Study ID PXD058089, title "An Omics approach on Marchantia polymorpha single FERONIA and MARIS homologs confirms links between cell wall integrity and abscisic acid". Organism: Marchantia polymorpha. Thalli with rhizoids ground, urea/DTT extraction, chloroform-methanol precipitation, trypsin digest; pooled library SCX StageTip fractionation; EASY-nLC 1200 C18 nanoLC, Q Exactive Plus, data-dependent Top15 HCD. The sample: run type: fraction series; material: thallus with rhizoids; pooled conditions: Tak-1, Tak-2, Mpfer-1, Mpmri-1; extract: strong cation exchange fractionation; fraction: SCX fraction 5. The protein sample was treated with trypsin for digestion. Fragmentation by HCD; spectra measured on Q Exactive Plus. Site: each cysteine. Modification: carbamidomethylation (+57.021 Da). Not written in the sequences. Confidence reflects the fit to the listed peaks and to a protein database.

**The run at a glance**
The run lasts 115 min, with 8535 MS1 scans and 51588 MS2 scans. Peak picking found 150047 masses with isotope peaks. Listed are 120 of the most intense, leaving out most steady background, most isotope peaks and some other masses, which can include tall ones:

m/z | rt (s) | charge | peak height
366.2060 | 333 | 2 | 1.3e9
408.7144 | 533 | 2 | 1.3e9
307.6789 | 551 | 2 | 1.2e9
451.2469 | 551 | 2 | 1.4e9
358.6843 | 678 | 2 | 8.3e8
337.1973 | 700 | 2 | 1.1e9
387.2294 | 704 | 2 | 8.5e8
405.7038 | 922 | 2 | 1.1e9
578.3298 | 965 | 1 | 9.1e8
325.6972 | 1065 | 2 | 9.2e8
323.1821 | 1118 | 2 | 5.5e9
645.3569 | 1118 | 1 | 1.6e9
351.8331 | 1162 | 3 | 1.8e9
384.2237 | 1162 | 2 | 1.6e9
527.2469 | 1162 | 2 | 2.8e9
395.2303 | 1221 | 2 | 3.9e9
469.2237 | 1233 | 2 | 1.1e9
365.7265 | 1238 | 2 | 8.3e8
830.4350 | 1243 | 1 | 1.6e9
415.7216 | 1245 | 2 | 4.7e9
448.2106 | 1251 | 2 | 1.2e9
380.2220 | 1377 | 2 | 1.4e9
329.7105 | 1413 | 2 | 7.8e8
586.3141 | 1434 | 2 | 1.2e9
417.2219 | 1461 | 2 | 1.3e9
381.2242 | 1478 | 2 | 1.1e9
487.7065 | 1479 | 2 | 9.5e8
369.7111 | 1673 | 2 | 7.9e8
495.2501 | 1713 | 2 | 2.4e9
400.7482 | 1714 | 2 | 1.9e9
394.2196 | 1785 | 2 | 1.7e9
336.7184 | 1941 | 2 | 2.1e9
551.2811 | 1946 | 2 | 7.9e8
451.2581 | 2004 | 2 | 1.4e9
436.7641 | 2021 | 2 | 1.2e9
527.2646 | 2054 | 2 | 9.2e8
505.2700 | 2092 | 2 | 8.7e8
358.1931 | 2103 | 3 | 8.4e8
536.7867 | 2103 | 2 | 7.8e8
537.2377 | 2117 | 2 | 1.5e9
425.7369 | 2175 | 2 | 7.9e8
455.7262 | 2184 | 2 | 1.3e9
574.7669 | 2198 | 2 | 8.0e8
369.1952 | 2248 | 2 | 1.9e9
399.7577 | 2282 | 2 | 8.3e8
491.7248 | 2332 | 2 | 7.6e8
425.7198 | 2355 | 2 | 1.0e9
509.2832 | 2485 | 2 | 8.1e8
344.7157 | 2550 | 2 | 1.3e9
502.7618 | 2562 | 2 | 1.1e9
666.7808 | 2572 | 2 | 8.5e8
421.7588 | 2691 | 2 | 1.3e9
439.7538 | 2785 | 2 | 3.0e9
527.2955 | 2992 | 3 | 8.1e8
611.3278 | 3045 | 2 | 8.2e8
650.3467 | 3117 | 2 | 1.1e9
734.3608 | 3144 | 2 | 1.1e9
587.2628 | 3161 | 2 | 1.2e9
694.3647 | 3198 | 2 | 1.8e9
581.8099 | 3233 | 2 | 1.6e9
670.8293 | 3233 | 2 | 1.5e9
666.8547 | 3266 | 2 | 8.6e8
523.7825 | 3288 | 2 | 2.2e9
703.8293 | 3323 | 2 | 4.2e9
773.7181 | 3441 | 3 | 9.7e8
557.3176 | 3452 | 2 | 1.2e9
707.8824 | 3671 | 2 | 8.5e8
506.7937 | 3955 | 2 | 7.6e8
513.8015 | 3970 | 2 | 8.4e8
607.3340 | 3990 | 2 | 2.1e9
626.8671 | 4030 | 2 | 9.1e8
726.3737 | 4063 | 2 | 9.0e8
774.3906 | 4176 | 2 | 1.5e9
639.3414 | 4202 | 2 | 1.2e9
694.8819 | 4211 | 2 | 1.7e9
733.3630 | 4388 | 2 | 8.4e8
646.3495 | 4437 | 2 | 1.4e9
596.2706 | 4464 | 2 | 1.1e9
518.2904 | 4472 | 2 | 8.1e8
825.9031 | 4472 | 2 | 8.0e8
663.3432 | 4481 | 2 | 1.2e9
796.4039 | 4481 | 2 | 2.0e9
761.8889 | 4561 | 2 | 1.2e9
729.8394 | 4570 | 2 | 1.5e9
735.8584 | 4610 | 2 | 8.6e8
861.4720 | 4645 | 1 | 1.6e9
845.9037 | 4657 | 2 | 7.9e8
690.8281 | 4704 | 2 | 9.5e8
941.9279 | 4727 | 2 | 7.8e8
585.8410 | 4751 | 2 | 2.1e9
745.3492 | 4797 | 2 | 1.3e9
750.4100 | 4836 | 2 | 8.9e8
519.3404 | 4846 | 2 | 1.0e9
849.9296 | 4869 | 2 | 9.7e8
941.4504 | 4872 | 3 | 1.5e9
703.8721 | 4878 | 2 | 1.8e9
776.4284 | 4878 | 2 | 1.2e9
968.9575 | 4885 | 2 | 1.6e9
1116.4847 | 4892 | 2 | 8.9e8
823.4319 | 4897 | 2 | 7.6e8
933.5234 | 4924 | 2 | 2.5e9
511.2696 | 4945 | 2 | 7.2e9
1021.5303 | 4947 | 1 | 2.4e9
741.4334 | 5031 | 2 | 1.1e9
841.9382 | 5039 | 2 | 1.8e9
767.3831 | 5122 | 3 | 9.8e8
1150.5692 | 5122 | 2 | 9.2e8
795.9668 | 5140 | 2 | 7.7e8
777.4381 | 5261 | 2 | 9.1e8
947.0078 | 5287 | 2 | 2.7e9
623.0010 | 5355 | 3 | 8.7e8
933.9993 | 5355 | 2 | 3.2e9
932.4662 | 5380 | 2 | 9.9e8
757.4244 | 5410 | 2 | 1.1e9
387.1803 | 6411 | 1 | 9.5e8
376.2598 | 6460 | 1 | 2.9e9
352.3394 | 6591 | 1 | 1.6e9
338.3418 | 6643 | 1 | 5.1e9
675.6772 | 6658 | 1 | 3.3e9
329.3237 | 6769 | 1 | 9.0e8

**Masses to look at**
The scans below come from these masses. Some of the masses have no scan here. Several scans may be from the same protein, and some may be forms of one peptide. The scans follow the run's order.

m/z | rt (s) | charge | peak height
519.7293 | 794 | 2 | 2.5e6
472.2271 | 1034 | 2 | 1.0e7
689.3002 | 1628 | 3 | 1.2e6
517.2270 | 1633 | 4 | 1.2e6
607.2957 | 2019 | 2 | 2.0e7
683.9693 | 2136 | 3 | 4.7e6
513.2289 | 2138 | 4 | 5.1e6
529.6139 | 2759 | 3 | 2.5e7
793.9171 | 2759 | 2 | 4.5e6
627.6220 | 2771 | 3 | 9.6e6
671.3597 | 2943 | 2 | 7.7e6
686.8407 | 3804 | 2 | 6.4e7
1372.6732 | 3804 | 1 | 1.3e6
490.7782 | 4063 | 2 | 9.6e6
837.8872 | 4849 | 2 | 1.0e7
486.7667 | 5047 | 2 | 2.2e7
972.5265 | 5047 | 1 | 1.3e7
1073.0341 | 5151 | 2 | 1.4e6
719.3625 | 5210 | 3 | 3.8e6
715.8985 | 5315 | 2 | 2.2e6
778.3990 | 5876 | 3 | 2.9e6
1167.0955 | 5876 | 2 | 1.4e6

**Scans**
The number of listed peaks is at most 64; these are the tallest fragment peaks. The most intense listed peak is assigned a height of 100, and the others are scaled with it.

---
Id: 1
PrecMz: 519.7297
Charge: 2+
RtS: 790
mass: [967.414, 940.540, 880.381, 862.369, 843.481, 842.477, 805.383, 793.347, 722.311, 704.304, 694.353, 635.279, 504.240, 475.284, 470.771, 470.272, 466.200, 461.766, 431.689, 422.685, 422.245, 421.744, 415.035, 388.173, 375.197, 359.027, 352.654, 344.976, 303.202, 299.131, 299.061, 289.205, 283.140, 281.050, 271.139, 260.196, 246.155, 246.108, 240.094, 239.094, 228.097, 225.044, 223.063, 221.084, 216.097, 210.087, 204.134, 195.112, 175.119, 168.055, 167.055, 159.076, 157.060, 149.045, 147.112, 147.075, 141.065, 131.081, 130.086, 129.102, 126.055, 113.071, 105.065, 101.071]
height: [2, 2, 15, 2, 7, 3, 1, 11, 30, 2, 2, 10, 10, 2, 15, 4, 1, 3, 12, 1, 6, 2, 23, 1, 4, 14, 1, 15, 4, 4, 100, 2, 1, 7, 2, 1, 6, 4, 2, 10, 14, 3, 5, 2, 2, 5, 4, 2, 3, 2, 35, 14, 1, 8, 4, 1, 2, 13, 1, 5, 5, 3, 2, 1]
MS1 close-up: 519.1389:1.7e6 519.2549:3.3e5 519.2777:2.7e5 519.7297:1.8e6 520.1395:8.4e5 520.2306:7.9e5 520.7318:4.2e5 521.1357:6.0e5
Fragment annotation:
m/z 175.119: y1 +R
m/z 246.155: y2 +A
m/z 375.197: y3 +E
m/z 504.240: y4 +E
m/z 635.279: y5 +M
m/z 722.311: y6 +S
m/z 793.347: y7 +A
m/z 880.381: y8 +S
m/z 967.414: y9 +S
m/z 159.076: b2 +AS
m/z 246.108: b3 +S
m/z 704.304: y6-H2O
m/z 352.654: y6-H2O++
m/z 388.173: y7-H2O++
m/z 862.369: y8-H2O
m/z 431.689: y8-H2O++
m/z 141.065: b2-H2O
m/z 228.097: b3-H2O
m/z 299.131: b4-H2O
m/z 131.081: a2
First choice: ASSASMEEAR [0.99]
Protein: NADH dehydrogenase [ubiquinone] 1 alpha subcomplex subunit 6 (AXG93_812s1100, A0A176VZI0)

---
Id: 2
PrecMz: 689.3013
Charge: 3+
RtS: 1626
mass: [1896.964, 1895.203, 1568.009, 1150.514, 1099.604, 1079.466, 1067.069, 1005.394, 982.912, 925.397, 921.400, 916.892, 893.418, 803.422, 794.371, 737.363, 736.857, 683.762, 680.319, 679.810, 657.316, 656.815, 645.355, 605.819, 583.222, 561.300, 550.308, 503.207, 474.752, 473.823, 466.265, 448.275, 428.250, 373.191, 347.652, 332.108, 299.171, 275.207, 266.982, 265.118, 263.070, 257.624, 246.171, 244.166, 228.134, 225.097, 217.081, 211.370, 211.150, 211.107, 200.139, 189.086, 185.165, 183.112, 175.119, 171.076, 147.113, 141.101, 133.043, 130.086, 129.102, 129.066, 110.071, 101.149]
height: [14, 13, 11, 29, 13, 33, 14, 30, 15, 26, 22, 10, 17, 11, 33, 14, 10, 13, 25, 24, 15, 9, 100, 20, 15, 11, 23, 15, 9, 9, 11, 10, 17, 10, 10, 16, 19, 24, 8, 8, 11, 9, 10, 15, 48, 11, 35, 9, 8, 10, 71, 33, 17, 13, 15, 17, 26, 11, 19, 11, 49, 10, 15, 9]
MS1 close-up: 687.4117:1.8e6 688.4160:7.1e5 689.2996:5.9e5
Fragment annotation:
m/z 147.113: y1 +K
m/z 275.207: y2 +K
m/z 561.300: y5 +NGD
m/z 803.422: y7 +LE
m/z 466.265: y8++ +K
m/z 1099.604: y10 +PA
m/z 550.308: y10++
m/z 736.857: y13++ +EDE
m/z 794.371: y14++ +D
m/z 925.397: y16++ +DM(ox)
m/z 982.912: y17++ +D
m/z 217.081: b2 +TD
m/z 332.108: b3 +D
m/z 129.102: y1-H2O
m/z 130.086: y1-NH3
m/z 605.819: y11-H2O++
m/z 916.892: y16-NH3++
m/z 189.086: a2
m/z 737.363: y13++ 13C
First choice: TDDM(ox)DEDEPAKLENGDKK [0.99]
Protein: Nucleolar protein 56 (AXG93_2415s1090, A0A176VUP9)

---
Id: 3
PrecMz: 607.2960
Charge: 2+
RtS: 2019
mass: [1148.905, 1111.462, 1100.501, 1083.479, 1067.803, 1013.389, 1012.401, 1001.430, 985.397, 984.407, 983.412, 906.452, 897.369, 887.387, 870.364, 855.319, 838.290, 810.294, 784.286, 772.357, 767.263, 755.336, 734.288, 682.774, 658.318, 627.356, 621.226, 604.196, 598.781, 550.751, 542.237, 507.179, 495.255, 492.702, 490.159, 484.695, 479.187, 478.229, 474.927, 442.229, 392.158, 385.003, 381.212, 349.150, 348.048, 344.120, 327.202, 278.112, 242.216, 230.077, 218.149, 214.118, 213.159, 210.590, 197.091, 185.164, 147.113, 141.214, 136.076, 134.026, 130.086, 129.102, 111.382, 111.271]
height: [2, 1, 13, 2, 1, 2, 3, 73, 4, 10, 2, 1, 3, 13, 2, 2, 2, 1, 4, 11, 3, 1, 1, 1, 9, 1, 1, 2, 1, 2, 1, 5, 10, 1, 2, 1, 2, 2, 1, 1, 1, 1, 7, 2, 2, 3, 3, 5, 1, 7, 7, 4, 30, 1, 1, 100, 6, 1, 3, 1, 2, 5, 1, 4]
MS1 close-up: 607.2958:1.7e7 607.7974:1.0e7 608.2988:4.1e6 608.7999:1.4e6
Fragment annotation:
m/z 147.113: y1 +K
m/z 218.149: y2 +A
m/z 381.212: y3 +Y
m/z 495.255: y4 +N
m/z 658.318: y5 +Y
m/z 772.357: y6 +N
m/z 887.387: y7 +D
m/z 1001.430: y8 +N
m/z 1100.501: y9 +V
m/z 550.751: y9++
m/z 213.159: b2 +IV
m/z 327.202: b3 +N
m/z 442.229: b4 +D
m/z 129.102: y1-H2O
m/z 130.086: y1-NH3
m/z 478.229: y4-NH3
m/z 755.336: y6-NH3
m/z 870.364: y7-NH3
m/z 983.412: y8-H2O
m/z 984.407: y8-NH3
m/z 492.702: y8-NH3++
m/z 1083.479: y9-NH3
m/z 542.237: y9-NH3++
m/z 185.164: a2
m/z 598.781: p-NH3++
m/z 214.118: internal VN
m/z 230.077: internal ND
m/z 278.112: internal NY
m/z 344.120: internal NDN
m/z 349.150: internal NYA
m/z 392.158: internal NYN
m/z 507.179: internal NDNY
m/z 136.076: imm(Y)
First choice: IVNDNYNYAK [0.99]
Protein: Nucleolar protein 56 (AXG93_2415s1090, A0A176VUP9)

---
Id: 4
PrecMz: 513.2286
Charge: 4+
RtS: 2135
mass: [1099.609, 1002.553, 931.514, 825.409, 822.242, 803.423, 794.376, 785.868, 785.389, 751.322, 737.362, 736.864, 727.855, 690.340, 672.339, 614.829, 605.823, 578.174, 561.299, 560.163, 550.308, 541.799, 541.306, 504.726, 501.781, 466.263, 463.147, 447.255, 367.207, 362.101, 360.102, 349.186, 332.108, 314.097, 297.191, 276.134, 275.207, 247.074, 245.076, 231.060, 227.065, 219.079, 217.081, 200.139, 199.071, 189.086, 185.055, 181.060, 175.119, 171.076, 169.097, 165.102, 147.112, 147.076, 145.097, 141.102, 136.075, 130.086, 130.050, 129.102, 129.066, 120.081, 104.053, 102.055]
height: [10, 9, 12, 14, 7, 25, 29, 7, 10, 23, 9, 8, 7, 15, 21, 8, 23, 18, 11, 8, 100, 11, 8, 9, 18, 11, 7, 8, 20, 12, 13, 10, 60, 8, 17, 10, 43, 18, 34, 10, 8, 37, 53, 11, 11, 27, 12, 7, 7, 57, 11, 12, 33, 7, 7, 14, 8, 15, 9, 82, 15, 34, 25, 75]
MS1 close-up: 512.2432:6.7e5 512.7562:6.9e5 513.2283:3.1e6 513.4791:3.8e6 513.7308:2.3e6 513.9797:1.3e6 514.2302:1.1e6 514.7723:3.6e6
Relative to scan 2, this peptide measures about 16.00 Da lighter. Recurring here: that scan's y2, y5, y7, y8++, y10, y10++, y13++ and y14++.
Fragment annotation:
m/z 147.112: y1 +K
m/z 275.207: y2 +K
m/z 447.255: y4 +GD
m/z 561.299: y5 +N
m/z 690.340: y6 +E
m/z 803.423: y7 +L
m/z 931.514: y8 +K
m/z 466.263: y8++
m/z 1002.553: y9 +A
m/z 501.781: y9++
m/z 1099.609: y10 +P
m/z 550.308: y10++
m/z 367.207: y10+++
m/z 614.829: y11++ +E
m/z 672.339: y12++ +D
m/z 736.864: y13++ +E
m/z 794.376: y14++ +D
m/z 217.081: b2 +TD
m/z 332.108: b3 +D
m/z 463.147: b4 +M
m/z 578.174: b5 +D
m/z 822.242: b7 +ED
m/z 129.102: y1-H2O
m/z 130.086: y1-NH3
m/z 541.306: y10-H2O++
m/z 541.799: y10-NH3++
m/z 605.823: y11-H2O++
m/z 727.855: y13-H2O++
m/z 785.868: y14-NH3++
m/z 199.071: b2-H2O
m/z 314.097: b3-H2O
m/z 560.163: b5-H2O
m/z 189.086: a2
m/z 141.102: internal PA-CO
m/z 169.097: internal PA
m/z 200.139: internal AK
m/z 219.079: internal DM-CO
m/z 227.065: internal DE-H2O
m/z 231.060: internal DD
m/z 245.076: internal DE
m/z 247.074: internal DM
m/z 297.191: internal PAK
m/z 360.102: internal DED
m/z 362.101: internal DDM
m/z 102.055: imm(E)
m/z 104.053: imm(M)
m/z 737.362: y13++ 13C
First choice: TDDMDEDEPAKLENGDKK [0.99]
Protein: Nucleolar protein 56 (AXG93_2415s1090, A0A176VUP9)

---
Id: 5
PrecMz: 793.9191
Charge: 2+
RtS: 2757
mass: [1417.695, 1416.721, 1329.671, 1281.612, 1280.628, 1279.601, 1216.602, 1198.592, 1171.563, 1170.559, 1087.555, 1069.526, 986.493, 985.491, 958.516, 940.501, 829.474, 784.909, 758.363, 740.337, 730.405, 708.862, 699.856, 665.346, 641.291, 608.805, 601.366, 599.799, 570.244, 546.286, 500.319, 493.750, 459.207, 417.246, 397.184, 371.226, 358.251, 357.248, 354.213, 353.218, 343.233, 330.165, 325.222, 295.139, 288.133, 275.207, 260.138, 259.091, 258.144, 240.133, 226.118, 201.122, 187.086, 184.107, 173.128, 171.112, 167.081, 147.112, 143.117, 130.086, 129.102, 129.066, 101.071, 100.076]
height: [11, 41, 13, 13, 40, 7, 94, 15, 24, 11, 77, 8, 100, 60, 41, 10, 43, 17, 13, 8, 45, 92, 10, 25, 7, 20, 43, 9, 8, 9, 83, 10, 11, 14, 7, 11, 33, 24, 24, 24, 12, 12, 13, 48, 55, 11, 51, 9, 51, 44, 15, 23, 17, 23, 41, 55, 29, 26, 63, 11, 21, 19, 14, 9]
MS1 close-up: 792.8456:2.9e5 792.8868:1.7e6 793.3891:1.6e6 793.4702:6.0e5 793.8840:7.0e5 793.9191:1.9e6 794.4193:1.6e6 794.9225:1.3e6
Fragment annotation:
m/z 147.112: y1 +K
m/z 275.207: y2 +K
m/z 500.319: y4 +PQ
m/z 601.366: y5 +T
m/z 730.405: y6 +E
m/z 829.474: y7 +V
m/z 958.516: y8 +E
m/z 1087.555: y9 +E
m/z 1216.602: y10 +E
m/z 608.805: y10++
m/z 665.346: y11++ +I
m/z 1416.721: y12 +S
m/z 708.862: y12++
m/z 171.112: b2 +AV
m/z 258.144: b3 +S
m/z 371.226: b4 +I
m/z 129.102: y1-H2O
m/z 130.086: y1-NH3
m/z 940.501: y8-H2O
m/z 1198.592: y10-H2O
m/z 599.799: y10-H2O++
m/z 699.856: y12-H2O++
m/z 240.133: b3-H2O
m/z 353.218: b4-H2O
m/z 740.337: b7-H2O
m/z 143.117: a2
m/z 343.233: a4
m/z 784.909: p-H2O++
m/z 173.128: internal SI-CO
m/z 201.122: internal SI
m/z 226.118: internal PQ
m/z 259.091: internal EE
m/z 330.165: internal SIE
m/z 354.213: internal PQK
m/z 459.207: internal SIEE
m/z 101.071: imm(Q)
First choice: AVSIEEEVETPQKK [0.99]
Protein: Nucleolar protein 56 (AXG93_2415s1090, A0A176VUP9)

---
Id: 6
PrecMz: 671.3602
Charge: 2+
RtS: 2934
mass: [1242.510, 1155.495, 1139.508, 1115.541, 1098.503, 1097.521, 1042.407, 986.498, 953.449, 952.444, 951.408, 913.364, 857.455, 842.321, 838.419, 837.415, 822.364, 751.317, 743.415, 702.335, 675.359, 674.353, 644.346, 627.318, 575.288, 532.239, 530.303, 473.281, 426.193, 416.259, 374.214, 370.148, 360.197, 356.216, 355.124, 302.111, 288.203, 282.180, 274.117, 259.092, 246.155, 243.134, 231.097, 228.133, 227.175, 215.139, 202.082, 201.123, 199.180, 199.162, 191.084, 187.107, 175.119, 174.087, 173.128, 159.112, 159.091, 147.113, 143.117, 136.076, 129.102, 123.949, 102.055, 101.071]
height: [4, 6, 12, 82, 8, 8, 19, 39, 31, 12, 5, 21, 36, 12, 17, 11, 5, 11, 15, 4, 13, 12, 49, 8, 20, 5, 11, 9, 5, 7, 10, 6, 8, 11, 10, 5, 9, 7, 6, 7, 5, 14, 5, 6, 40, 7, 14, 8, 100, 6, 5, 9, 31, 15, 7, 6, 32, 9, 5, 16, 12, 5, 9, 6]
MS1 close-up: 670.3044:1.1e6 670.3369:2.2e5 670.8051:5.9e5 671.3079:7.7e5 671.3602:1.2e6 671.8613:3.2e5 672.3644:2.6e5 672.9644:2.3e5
Fragment annotation:
m/z 175.119: y1 +R
m/z 288.203: y2 +L
m/z 416.259: y3 +Q
m/z 530.303: y4 +N
m/z 644.346: y5 +N
m/z 743.415: y6 +V
m/z 857.455: y7 +N
m/z 986.498: y8 +E
m/z 1115.541: y9 +E
m/z 227.175: b2 +LI
m/z 356.216: b3 +E
m/z 627.318: y5-NH3
m/z 1097.521: y9-H2O
m/z 199.180: a2
m/z 215.139: internal IE-CO
m/z 231.097: internal EE-CO
m/z 243.134: internal IE
m/z 259.092: internal EE
m/z 101.071: imm(Q)
m/z 102.055: imm(E)
First choice: LIEENVNNQLR [0.99]
Protein: Eukaryotic translation initiation factor 3 subunit L (AXG93_977s1240, A0A176WBG8)

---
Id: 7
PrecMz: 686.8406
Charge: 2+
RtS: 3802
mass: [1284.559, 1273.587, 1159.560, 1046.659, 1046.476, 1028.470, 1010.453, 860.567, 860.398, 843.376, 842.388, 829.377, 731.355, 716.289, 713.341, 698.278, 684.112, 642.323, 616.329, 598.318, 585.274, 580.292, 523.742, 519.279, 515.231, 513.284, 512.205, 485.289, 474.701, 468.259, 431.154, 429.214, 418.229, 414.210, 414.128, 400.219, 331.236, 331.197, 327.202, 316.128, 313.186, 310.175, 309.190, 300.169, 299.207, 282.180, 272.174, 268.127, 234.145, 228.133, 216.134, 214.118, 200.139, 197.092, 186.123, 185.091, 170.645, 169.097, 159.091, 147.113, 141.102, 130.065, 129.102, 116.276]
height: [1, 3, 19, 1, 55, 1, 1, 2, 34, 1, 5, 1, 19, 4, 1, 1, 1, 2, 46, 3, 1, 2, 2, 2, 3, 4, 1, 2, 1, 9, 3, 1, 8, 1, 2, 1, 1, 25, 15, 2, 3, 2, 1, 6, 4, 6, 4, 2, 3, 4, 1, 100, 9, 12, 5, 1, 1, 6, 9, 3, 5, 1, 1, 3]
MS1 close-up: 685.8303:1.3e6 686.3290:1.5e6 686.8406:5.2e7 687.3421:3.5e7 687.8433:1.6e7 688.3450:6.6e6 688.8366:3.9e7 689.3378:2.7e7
Fragment annotation:
m/z 147.113: y1 +K
m/z 234.145: y2 +S
m/z 331.197: y3 +P
m/z 418.229: y4 +S
m/z 519.279: y5 +T
m/z 616.329: y6 +P
m/z 731.355: y7 +D
m/z 860.398: y8 +E
m/z 1046.476: y9 +W
m/z 523.742: y9++
m/z 1159.560: y10 +I
m/z 214.118: b2 +VN
m/z 327.202: b3 +I
m/z 513.284: b4 +W
m/z 642.323: b5 +E
m/z 129.102: y1-H2O
m/z 216.134: y2-H2O
m/z 313.186: y3-H2O
m/z 400.219: y4-H2O
m/z 598.318: y6-H2O
m/z 713.341: y7-H2O
m/z 842.388: y8-H2O
m/z 843.376: y8-NH3
m/z 1028.470: y9-H2O
m/z 515.231: y9-NH3++
m/z 197.092: b2-NH3
m/z 309.190: b3-H2O
m/z 310.175: b3-NH3
m/z 186.123: a2
m/z 299.207: a3
m/z 485.289: a4
m/z 185.091: internal SP
m/z 200.139: internal NI-CO
m/z 228.133: internal NI
m/z 272.174: internal IW-CO
m/z 300.169: internal IW
m/z 316.128: internal WE
m/z 414.210: internal NIW
m/z 429.214: internal IWE
m/z 431.154: internal WED
m/z 159.091: imm(W)
First choice: VNIWEDPTSPSK [0.99]
Protein: Uncharacterized protein (AXG93_2779s1060, A0A176W3D8)

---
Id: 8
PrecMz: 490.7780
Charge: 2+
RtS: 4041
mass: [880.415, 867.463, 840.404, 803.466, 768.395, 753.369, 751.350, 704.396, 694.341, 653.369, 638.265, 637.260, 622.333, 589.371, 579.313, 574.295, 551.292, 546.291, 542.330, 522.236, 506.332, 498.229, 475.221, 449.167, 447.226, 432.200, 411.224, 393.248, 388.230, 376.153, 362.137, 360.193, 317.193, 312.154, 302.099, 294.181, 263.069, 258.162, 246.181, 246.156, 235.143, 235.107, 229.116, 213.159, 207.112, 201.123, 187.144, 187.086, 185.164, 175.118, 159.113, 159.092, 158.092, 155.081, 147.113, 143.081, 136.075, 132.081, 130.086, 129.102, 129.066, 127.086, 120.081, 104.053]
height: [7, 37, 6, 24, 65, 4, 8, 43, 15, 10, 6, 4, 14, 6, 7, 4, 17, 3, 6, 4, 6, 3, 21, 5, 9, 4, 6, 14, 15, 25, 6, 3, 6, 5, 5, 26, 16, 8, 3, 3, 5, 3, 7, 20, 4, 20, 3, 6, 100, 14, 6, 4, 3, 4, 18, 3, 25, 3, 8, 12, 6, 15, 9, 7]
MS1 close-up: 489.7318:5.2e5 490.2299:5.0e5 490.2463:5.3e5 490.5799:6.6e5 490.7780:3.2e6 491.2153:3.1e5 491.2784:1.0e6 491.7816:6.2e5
Fragment annotation:
m/z 147.113: y1 +K
m/z 294.181: y2 +F
m/z 393.248: y3 +V
m/z 506.332: y4 +L
m/z 653.369: y5 +M(ox)
m/z 768.395: y6 +D
m/z 867.463: y7 +V
m/z 213.159: b2 +IV
m/z 475.221: b4 +DM(ox)
m/z 129.102: y1-H2O
m/z 130.086: y1-NH3
m/z 589.371: y5-CH4SO
m/z 704.396: y6-CH4SO
m/z 803.466: y7-CH4SO
m/z 411.224: b4-CH4SO
m/z 185.164: a2
m/z 447.226: a4
m/z 263.069: internal DM(ox)
m/z 360.193: internal M(ox)LV
m/z 362.137: internal VDM(ox)
m/z 376.153: internal DM(ox)L
m/z 104.053: imm(M)
m/z 120.081: imm(F)
First choice: IVDM(ox)LVFK [0.99]
Protein: NADH dehydrogenase [ubiquinone] 1 alpha subcomplex subunit 6 (AXG93_812s1100, A0A176VZI0)
Likely co-fragmented peptide: AGAGSATLSMAYAAAR, charge 3, m/z 490.25; its peaks: b2 129.066, y1 175.118, y2 246.156, y3 317.193, y4 388.230, y5 551.292, y6 622.333, y7 753.369, y8 840.404

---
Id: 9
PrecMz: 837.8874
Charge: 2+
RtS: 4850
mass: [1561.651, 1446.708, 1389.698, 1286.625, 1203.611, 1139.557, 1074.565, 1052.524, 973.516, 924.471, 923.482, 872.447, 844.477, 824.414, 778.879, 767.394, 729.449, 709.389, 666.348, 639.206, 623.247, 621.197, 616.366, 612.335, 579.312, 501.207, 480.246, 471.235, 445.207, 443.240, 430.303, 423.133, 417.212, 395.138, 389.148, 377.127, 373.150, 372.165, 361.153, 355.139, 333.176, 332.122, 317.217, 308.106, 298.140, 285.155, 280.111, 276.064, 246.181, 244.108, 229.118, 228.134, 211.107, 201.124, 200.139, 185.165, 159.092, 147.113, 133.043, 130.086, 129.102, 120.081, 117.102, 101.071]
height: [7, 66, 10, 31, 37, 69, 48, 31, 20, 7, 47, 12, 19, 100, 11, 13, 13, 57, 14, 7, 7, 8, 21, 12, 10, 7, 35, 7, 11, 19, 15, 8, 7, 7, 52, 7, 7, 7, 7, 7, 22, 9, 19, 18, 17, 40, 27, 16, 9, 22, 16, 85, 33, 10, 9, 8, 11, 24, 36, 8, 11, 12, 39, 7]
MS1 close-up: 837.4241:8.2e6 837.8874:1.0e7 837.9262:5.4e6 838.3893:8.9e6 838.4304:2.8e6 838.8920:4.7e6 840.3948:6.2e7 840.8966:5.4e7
Fragment annotation:
m/z 147.113: y1 +K
m/z 333.176: y3 +GE
m/z 480.246: y4 +F
m/z 579.312: y5 +V
m/z 666.348: y6 +S
m/z 767.394: y7 +T
m/z 824.414: y8 +G
m/z 923.482: y9 +V
m/z 1052.524: y10 +E
m/z 1139.557: y11 +S
m/z 1286.625: y12 +F
m/z 229.118: b2 +ID
m/z 389.148: b3 +C
m/z 623.247: b5 +FS
m/z 129.102: y1-H2O
m/z 130.086: y1-NH3
m/z 211.107: b2-H2O
m/z 201.124: a2
m/z 361.153: a3
m/z 377.127: internal CFS-H2O
m/z 395.138: internal CFS
m/z 423.133: internal DCF
m/z 120.081: imm(F)
m/z 133.043: imm(C(cam))
First choice: IDCFSEVGTSVFGEK [0.99]
Protein: Nucleolar protein 56 (AXG93_2415s1090, A0A176VUP9)
Likely co-fragmented peptide: VQGWETEDLGEIAVK, charge 2, m/z 837.42; its peaks: b2 228.134, y2 246.181, b3 285.155, y3 317.217, y4 430.303, b4 471.235, y6 616.366, y7 729.449, y8 844.477, y9 973.516, y10 1074.565, y11 1203.611, y13 1446.708

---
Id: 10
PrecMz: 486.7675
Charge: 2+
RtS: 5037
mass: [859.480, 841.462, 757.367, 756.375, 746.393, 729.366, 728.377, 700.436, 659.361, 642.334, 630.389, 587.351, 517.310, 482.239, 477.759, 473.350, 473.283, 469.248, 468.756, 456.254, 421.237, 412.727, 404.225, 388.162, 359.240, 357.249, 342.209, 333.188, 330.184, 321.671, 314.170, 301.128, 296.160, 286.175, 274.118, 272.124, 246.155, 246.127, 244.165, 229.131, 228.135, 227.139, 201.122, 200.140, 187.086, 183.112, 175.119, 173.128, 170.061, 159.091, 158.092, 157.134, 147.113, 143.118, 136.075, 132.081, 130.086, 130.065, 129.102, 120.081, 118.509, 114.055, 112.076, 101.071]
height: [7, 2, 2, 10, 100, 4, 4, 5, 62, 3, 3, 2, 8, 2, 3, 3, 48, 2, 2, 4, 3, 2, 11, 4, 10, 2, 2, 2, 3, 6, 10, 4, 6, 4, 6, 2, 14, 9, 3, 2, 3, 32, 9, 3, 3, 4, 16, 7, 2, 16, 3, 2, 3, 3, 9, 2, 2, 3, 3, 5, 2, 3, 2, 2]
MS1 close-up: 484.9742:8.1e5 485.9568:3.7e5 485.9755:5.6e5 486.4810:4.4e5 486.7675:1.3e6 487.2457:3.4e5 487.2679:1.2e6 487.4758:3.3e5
Fragment annotation:
m/z 175.119: y1 +R
m/z 246.155: y2 +A
m/z 359.240: y3 +I
m/z 473.283: y4 +N
m/z 659.361: y5 +W
m/z 330.184: y5++
m/z 746.393: y6 +S
m/z 859.480: y7 +L
m/z 114.055: b1 +(ac)-A
m/z 227.139: b2 +L
m/z 314.170: b3 +S
m/z 158.092: y1-NH3
m/z 229.131: y2-NH3
m/z 342.209: y3-NH3
m/z 456.254: y4-NH3
m/z 642.334: y5-NH3
m/z 321.671: y5-NH3++
m/z 728.377: y6-H2O
m/z 729.366: y6-NH3
m/z 841.462: y7-H2O
m/z 421.237: y7-H2O++
m/z 296.160: b3-H2O
m/z 482.239: b4-H2O
m/z 286.175: a3
m/z 477.759: p-H2O++
m/z 173.128: internal LS-CO
m/z 183.112: internal LS-H2O
m/z 200.140: internal NI-CO
m/z 201.122: internal LS
m/z 228.135: internal NI
m/z 274.118: internal SW
m/z 301.128: internal WN
m/z 388.162: internal SWN
m/z 159.091: imm(W)
First choice: (ac)-ALSWNIAR [0.99]
Protein: NADH dehydrogenase [ubiquinone] 1 alpha subcomplex subunit 6 (AXG93_812s1100, A0A176VZI0)

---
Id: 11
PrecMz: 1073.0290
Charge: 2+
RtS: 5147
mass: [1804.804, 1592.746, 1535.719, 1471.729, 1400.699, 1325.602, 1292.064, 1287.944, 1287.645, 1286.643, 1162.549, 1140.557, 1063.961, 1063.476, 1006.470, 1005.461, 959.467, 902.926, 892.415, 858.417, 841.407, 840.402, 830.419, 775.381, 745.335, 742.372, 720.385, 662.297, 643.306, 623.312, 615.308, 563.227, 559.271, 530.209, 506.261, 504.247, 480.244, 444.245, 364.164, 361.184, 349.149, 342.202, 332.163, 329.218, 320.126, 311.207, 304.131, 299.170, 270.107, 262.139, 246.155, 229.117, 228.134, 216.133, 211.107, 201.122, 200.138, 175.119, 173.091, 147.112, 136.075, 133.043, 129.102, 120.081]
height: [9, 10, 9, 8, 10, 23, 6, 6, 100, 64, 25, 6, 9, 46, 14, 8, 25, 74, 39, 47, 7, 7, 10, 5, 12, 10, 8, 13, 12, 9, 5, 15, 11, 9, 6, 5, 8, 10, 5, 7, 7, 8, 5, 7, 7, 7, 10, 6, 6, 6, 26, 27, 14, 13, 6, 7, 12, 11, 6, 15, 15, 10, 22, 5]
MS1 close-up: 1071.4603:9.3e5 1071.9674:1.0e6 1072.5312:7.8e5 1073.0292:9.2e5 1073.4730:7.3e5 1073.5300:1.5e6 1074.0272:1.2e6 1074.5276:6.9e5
Fragment annotation:
m/z 147.112: y1 +K
m/z 262.139: y2 +D
m/z 563.227: y5 +GDE
m/z 662.297: y6 +V
m/z 775.381: y7 +I
m/z 1005.461: y9 +TE
m/z 1286.643: y12 +PAL
m/z 216.133: b2 +SK
m/z 329.218: b3 +L
m/z 444.245: b4 +D
m/z 559.271: b5 +D
m/z 745.335: b7 +DA
m/z 858.417: b8 +I
m/z 129.102: y1-H2O
m/z 311.207: b3-H2O
m/z 840.402: b8-H2O
m/z 830.419: a8
m/z 342.202: internal EIV
m/z 841.407: b8-H2O 13C
m/z 1006.470: y9 13C
m/z 1287.645: y12 13C
First choice: SKLDDDAIPALTEIVGDEDK as its M+1 isotope [0.90]
Protein: Nucleolar protein 56 (AXG93_2415s1090, A0A176VUP9)

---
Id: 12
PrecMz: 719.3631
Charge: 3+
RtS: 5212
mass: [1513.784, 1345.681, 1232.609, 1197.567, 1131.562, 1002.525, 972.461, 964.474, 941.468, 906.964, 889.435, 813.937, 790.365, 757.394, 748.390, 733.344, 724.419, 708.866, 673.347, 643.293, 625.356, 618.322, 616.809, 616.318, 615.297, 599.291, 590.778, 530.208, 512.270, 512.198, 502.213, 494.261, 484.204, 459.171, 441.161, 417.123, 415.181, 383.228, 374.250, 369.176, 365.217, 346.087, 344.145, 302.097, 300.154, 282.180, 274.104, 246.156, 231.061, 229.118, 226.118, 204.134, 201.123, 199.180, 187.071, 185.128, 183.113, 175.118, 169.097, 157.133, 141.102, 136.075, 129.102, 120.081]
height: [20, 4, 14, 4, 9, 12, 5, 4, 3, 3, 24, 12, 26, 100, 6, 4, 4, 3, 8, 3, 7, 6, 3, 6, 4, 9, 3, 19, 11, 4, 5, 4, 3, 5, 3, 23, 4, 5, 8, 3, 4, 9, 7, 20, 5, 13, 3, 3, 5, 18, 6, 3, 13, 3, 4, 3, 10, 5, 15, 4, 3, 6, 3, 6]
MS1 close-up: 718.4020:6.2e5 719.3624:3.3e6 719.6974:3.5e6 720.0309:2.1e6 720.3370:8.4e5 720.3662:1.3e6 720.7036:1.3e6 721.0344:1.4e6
Fragment annotation:
m/z 175.118: y1 +R
m/z 246.156: y2 +A
m/z 374.250: y3 +K
m/z 618.322: y5 +ED
m/z 733.344: y6 +D
m/z 790.365: y7 +G
m/z 889.435: y8 +V
m/z 1002.525: y9 +I
m/z 1131.562: y10 +E
m/z 1232.609: y11 +T
m/z 616.809: y11++
m/z 1345.681: y12 +L
m/z 673.347: y12++
m/z 708.866: y13++ +A
m/z 1513.784: y14 +P
m/z 757.394: y14++
m/z 813.937: y15++ +I
m/z 906.964: y17++ +DA
m/z 964.474: y18++ +D
m/z 229.118: b2 +LD
m/z 344.145: b3 +D
m/z 459.171: b4 +D
m/z 530.208: b5 +A
m/z 643.293: b6 +I
m/z 748.390: y14-H2O++
m/z 441.161: b4-H2O
m/z 512.198: b5-H2O
m/z 201.123: a2
m/z 502.213: a5
m/z 615.297: a6
m/z 141.102: internal PA-CO
m/z 157.133: internal AI-CO
m/z 169.097: internal PA
m/z 185.128: internal AI
m/z 187.071: internal DA
m/z 231.061: internal DD
m/z 282.180: internal AIP
m/z 300.154: internal DAI
m/z 302.097: internal DDA
m/z 346.087: internal DDD
m/z 383.228: internal PALT
m/z 415.181: internal DDAI
m/z 417.123: internal DDDA
m/z 512.270: internal PALTE
m/z 625.356: internal PALTEI
First choice: LDDDAIPALTEIVGDEDKAR [0.99]
Protein: Nucleolar protein 56 (AXG93_2415s1090, A0A176VUP9)

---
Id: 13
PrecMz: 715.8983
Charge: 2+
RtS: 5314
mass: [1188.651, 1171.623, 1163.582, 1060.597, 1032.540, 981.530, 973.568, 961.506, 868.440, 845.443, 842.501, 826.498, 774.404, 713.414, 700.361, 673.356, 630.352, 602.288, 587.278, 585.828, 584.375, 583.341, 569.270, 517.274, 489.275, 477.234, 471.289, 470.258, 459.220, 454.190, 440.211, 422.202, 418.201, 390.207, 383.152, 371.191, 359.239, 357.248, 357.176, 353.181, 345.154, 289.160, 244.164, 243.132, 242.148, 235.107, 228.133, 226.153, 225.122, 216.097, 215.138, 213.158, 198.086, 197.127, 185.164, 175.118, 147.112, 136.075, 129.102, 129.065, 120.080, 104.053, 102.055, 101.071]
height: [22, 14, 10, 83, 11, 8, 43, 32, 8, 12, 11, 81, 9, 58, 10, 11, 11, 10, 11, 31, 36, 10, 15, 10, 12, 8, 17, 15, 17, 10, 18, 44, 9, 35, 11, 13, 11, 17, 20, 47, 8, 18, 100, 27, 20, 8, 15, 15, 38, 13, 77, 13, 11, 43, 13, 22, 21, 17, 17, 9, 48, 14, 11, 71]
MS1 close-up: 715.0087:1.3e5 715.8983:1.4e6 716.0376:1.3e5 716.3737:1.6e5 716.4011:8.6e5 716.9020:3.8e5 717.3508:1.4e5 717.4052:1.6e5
Fragment annotation:
m/z 147.112: y1 +K
m/z 244.164: y2 +P
m/z 357.248: y3 +L
m/z 471.289: y4 +N
m/z 584.375: y5 +L
m/z 713.414: y6 +E
m/z 826.498: y7 +L
m/z 973.568: y8 +F
m/z 1060.597: y9 +S
m/z 1188.651: y10 +Q
m/z 243.132: b2 +EL
m/z 371.191: b3 +Q
m/z 129.102: y1-H2O
m/z 226.153: y2-H2O
m/z 1171.623: y10-NH3
m/z 585.828: y10-H2O++
m/z 225.122: b2-H2O
m/z 353.181: b3-H2O
m/z 440.211: b4-H2O
m/z 587.278: b5-H2O
m/z 700.361: b6-H2O
m/z 102.055: a1
m/z 215.138: a2
m/z 198.086: internal QS-H2O
m/z 216.097: internal QS
m/z 228.133: internal LN
m/z 235.107: internal SF
m/z 242.148: internal LQ
m/z 357.176: internal ELN
m/z 470.258: internal LELN
m/z 477.234: internal SFLE
m/z 101.071: imm(Q)
m/z 120.080: imm(F)
First choice: ELQSFLELNLPK [0.99]
Protein: Nucleolar protein 56 (AXG93_2415s1090, A0A176VUP9)

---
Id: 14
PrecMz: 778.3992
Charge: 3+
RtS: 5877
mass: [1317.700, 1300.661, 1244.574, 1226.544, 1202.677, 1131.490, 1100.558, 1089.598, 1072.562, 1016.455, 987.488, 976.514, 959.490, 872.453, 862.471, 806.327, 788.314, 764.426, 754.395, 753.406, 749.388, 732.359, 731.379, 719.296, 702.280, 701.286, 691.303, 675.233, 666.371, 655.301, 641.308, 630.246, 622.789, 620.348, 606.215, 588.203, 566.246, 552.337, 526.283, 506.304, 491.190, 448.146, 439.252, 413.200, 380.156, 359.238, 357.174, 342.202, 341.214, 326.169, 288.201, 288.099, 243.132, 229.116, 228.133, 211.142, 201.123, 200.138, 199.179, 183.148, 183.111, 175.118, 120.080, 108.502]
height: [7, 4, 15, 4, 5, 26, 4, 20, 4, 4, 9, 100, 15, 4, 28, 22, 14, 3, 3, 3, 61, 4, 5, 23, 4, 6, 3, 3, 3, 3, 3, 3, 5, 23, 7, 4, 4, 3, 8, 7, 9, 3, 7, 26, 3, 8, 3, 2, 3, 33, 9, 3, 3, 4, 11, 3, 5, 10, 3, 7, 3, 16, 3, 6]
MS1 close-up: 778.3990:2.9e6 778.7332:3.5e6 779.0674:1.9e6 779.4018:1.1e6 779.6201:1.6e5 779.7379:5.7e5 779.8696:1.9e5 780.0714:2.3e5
Fragment annotation:
m/z 175.118: y1 +R
m/z 288.201: y2 +L
m/z 359.238: y3 +A
m/z 506.304: y4 +F
m/z 620.348: y5 +N
m/z 749.388: y6 +E
m/z 862.471: y7 +I
m/z 976.514: y8 +N
m/z 1089.598: y9 +I
m/z 1202.677: y10 +L
m/z 1317.700: y11 +D
m/z 764.426: y13++ +PI
m/z 491.190: b5
m/z 606.215: b6 +D
m/z 719.296: b7 +I
m/z 806.327: b8 +S
m/z 1016.455: b10 +PI
m/z 1131.490: b11 +D
m/z 1244.574: b12 +L
m/z 731.379: y6-H2O
m/z 732.359: y6-NH3
m/z 959.490: y8-NH3
m/z 1072.562: y9-NH3
m/z 288.099: b3-H2O
m/z 588.203: b6-H2O
m/z 655.301: b7-CH4SO
m/z 701.286: b7-H2O
m/z 788.314: b8-H2O
m/z 691.303: a7
m/z 183.111: internal IS-H2O
m/z 183.148: internal PI-CO
m/z 200.138: internal IN-CO
m/z 201.123: internal IS
m/z 211.142: internal PI
m/z 228.133: internal IN
m/z 229.116: internal DI
m/z 243.132: internal IE
m/z 326.169: internal PID
m/z 341.214: internal LIN
m/z 342.202: internal IDL
m/z 357.174: internal QDI
m/z 413.200: internal DISP
m/z 439.252: internal PIDL
m/z 448.146: internal M(ox)GQD
m/z 552.337: internal PIDLI
m/z 120.080: imm(F)
First choice: ASM(ox)GQDISPIDLINIENFALR [0.99]
Protein: Nucleolar protein 56 (AXG93_2415s1090, A0A176VUP9)

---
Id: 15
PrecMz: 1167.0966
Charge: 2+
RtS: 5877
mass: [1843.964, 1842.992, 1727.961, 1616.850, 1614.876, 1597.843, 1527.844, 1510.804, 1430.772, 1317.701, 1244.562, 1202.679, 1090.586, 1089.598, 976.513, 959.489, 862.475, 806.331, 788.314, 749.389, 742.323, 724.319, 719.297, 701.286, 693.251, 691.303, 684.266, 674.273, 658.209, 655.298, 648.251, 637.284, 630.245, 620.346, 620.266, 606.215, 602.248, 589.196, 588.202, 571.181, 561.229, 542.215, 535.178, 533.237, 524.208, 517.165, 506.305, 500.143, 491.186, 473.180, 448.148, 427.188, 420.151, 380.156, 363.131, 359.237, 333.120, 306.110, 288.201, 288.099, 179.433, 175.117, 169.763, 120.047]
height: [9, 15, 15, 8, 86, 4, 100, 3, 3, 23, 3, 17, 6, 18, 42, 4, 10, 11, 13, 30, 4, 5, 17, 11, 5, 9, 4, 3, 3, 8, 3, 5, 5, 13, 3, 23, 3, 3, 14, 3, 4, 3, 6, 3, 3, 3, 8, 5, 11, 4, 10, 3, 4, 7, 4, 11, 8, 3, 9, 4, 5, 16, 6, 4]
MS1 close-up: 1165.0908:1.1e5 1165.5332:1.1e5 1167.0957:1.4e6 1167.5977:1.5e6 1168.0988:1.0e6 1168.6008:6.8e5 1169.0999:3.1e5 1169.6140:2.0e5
Same neutral mass as scan 14, in a different charge state and at about the same time. Recurring here: that scan's y4, y5, y6, y7, y8, y9, y10 and y11.
Fragment annotation:
m/z 175.117: y1 +R
m/z 288.201: y2 +L
m/z 359.237: y3 +A
m/z 506.305: y4 +F
m/z 620.346: y5 +N
m/z 749.389: y6 +E
m/z 862.475: y7 +I
m/z 976.513: y8 +N
m/z 1089.598: y9 +I
m/z 1202.679: y10 +L
m/z 1317.701: y11 +D
m/z 1527.844: y13 +PI
m/z 1614.876: y14 +S
m/z 1727.961: y15 +I
m/z 1842.992: y16 +D
m/z 306.110: b3 +ASM(ox)
m/z 363.131: b4 +G
m/z 491.186: b5 +Q
m/z 606.215: b6 +D
m/z 719.297: b7 +I
m/z 806.331: b8 +S
m/z 1244.562: b12
m/z 959.489: y8-NH3
m/z 1510.804: y13-NH3
m/z 1597.843: y14-NH3
m/z 288.099: b3-H2O
m/z 427.188: b5-CH4SO
m/z 473.180: b5-H2O
m/z 542.215: b6-CH4SO
m/z 588.202: b6-H2O
m/z 655.298: b7-CH4SO
m/z 701.286: b7-H2O
m/z 788.314: b8-H2O
m/z 691.303: a7
m/z 333.120: internal M(ox)GQ
m/z 420.151: internal SM(ox)GQ
m/z 448.148: internal M(ox)GQD
First choice: ASM(ox)GQDISPIDLINIENFALR [0.99]
Protein: Nucleolar protein 56 (AXG93_2415s1090, A0A176VUP9)

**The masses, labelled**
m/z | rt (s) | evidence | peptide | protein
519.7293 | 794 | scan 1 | ASSASMEEAR | NADH dehydrogenase [ubiquinone] 1 alpha subcomplex subunit 6 (A0A176VZI0)
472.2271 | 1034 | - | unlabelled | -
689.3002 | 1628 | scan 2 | TDDM(ox)DEDEPAKLENGDKK | Nucleolar protein 56 (A0A176VUP9)
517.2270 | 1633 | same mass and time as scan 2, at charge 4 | TDDM(ox)DEDEPAKLENGDKK | Nucleolar protein 56 (A0A176VUP9)
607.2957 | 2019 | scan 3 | IVNDNYNYAK | Nucleolar protein 56 (A0A176VUP9)
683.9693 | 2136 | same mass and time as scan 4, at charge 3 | TDDMDEDEPAKLENGDKK | Nucleolar protein 56 (A0A176VUP9)
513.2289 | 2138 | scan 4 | TDDMDEDEPAKLENGDKK | Nucleolar protein 56 (A0A176VUP9)
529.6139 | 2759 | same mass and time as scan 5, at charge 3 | AVSIEEEVETPQKK | Nucleolar protein 56 (A0A176VUP9)
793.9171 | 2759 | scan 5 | AVSIEEEVETPQKK | Nucleolar protein 56 (A0A176VUP9)
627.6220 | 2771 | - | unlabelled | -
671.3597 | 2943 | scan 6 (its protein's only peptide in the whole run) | LIEENVNNQLR | Eukaryotic translation initiation factor 3 subunit L (A0A176WBG8) (rests on one peptide)
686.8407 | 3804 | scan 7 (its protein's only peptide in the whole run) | VNIWEDPTSPSK | Uncharacterized protein (A0A176W3D8) (rests on one peptide)
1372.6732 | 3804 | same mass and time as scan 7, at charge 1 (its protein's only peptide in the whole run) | VNIWEDPTSPSK | Uncharacterized protein (A0A176W3D8) (rests on one peptide)
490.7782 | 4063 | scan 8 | IVDM(ox)LVFK | NADH dehydrogenase [ubiquinone] 1 alpha subcomplex subunit 6 (A0A176VZI0)
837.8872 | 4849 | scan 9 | IDCFSEVGTSVFGEK | Nucleolar protein 56 (A0A176VUP9)
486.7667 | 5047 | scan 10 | (ac)-ALSWNIAR | NADH dehydrogenase [ubiquinone] 1 alpha subcomplex subunit 6 (A0A176VZI0)
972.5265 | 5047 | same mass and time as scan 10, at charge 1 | (ac)-ALSWNIAR | NADH dehydrogenase [ubiquinone] 1 alpha subcomplex subunit 6 (A0A176VZI0)
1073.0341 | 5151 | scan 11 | SKLDDDAIPALTEIVGDEDK as its M+1 isotope | Nucleolar protein 56 (A0A176VUP9)
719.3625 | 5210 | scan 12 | LDDDAIPALTEIVGDEDKAR | Nucleolar protein 56 (A0A176VUP9)
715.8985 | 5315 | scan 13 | ELQSFLELNLPK | Nucleolar protein 56 (A0A176VUP9)
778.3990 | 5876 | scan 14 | ASM(ox)GQDISPIDLINIENFALR | Nucleolar protein 56 (A0A176VUP9)
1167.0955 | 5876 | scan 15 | ASM(ox)GQDISPIDLINIENFALR | Nucleolar protein 56 (A0A176VUP9)

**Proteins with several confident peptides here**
- Scans 1, 8 and 10: 3 peptides of NADH dehydrogenase [ubiquinone] 1 alpha subcomplex subunit 6 (AXG93_812s1100, A0A176VZI0). These scans cover residues 2-9, 15-24 and 75-82 of its 137 residues.
- Scans 2, 3, 4, 5, 9, 11, 12, 13, 14 and 15: 8 peptides of Nucleolar protein 56 (AXG93_2415s1090, A0A176VUP9). These scans cover residues 118-129, 250-259, 268-289, 297-317, 429-443, 480-497 and 595-608 of its 618 residues.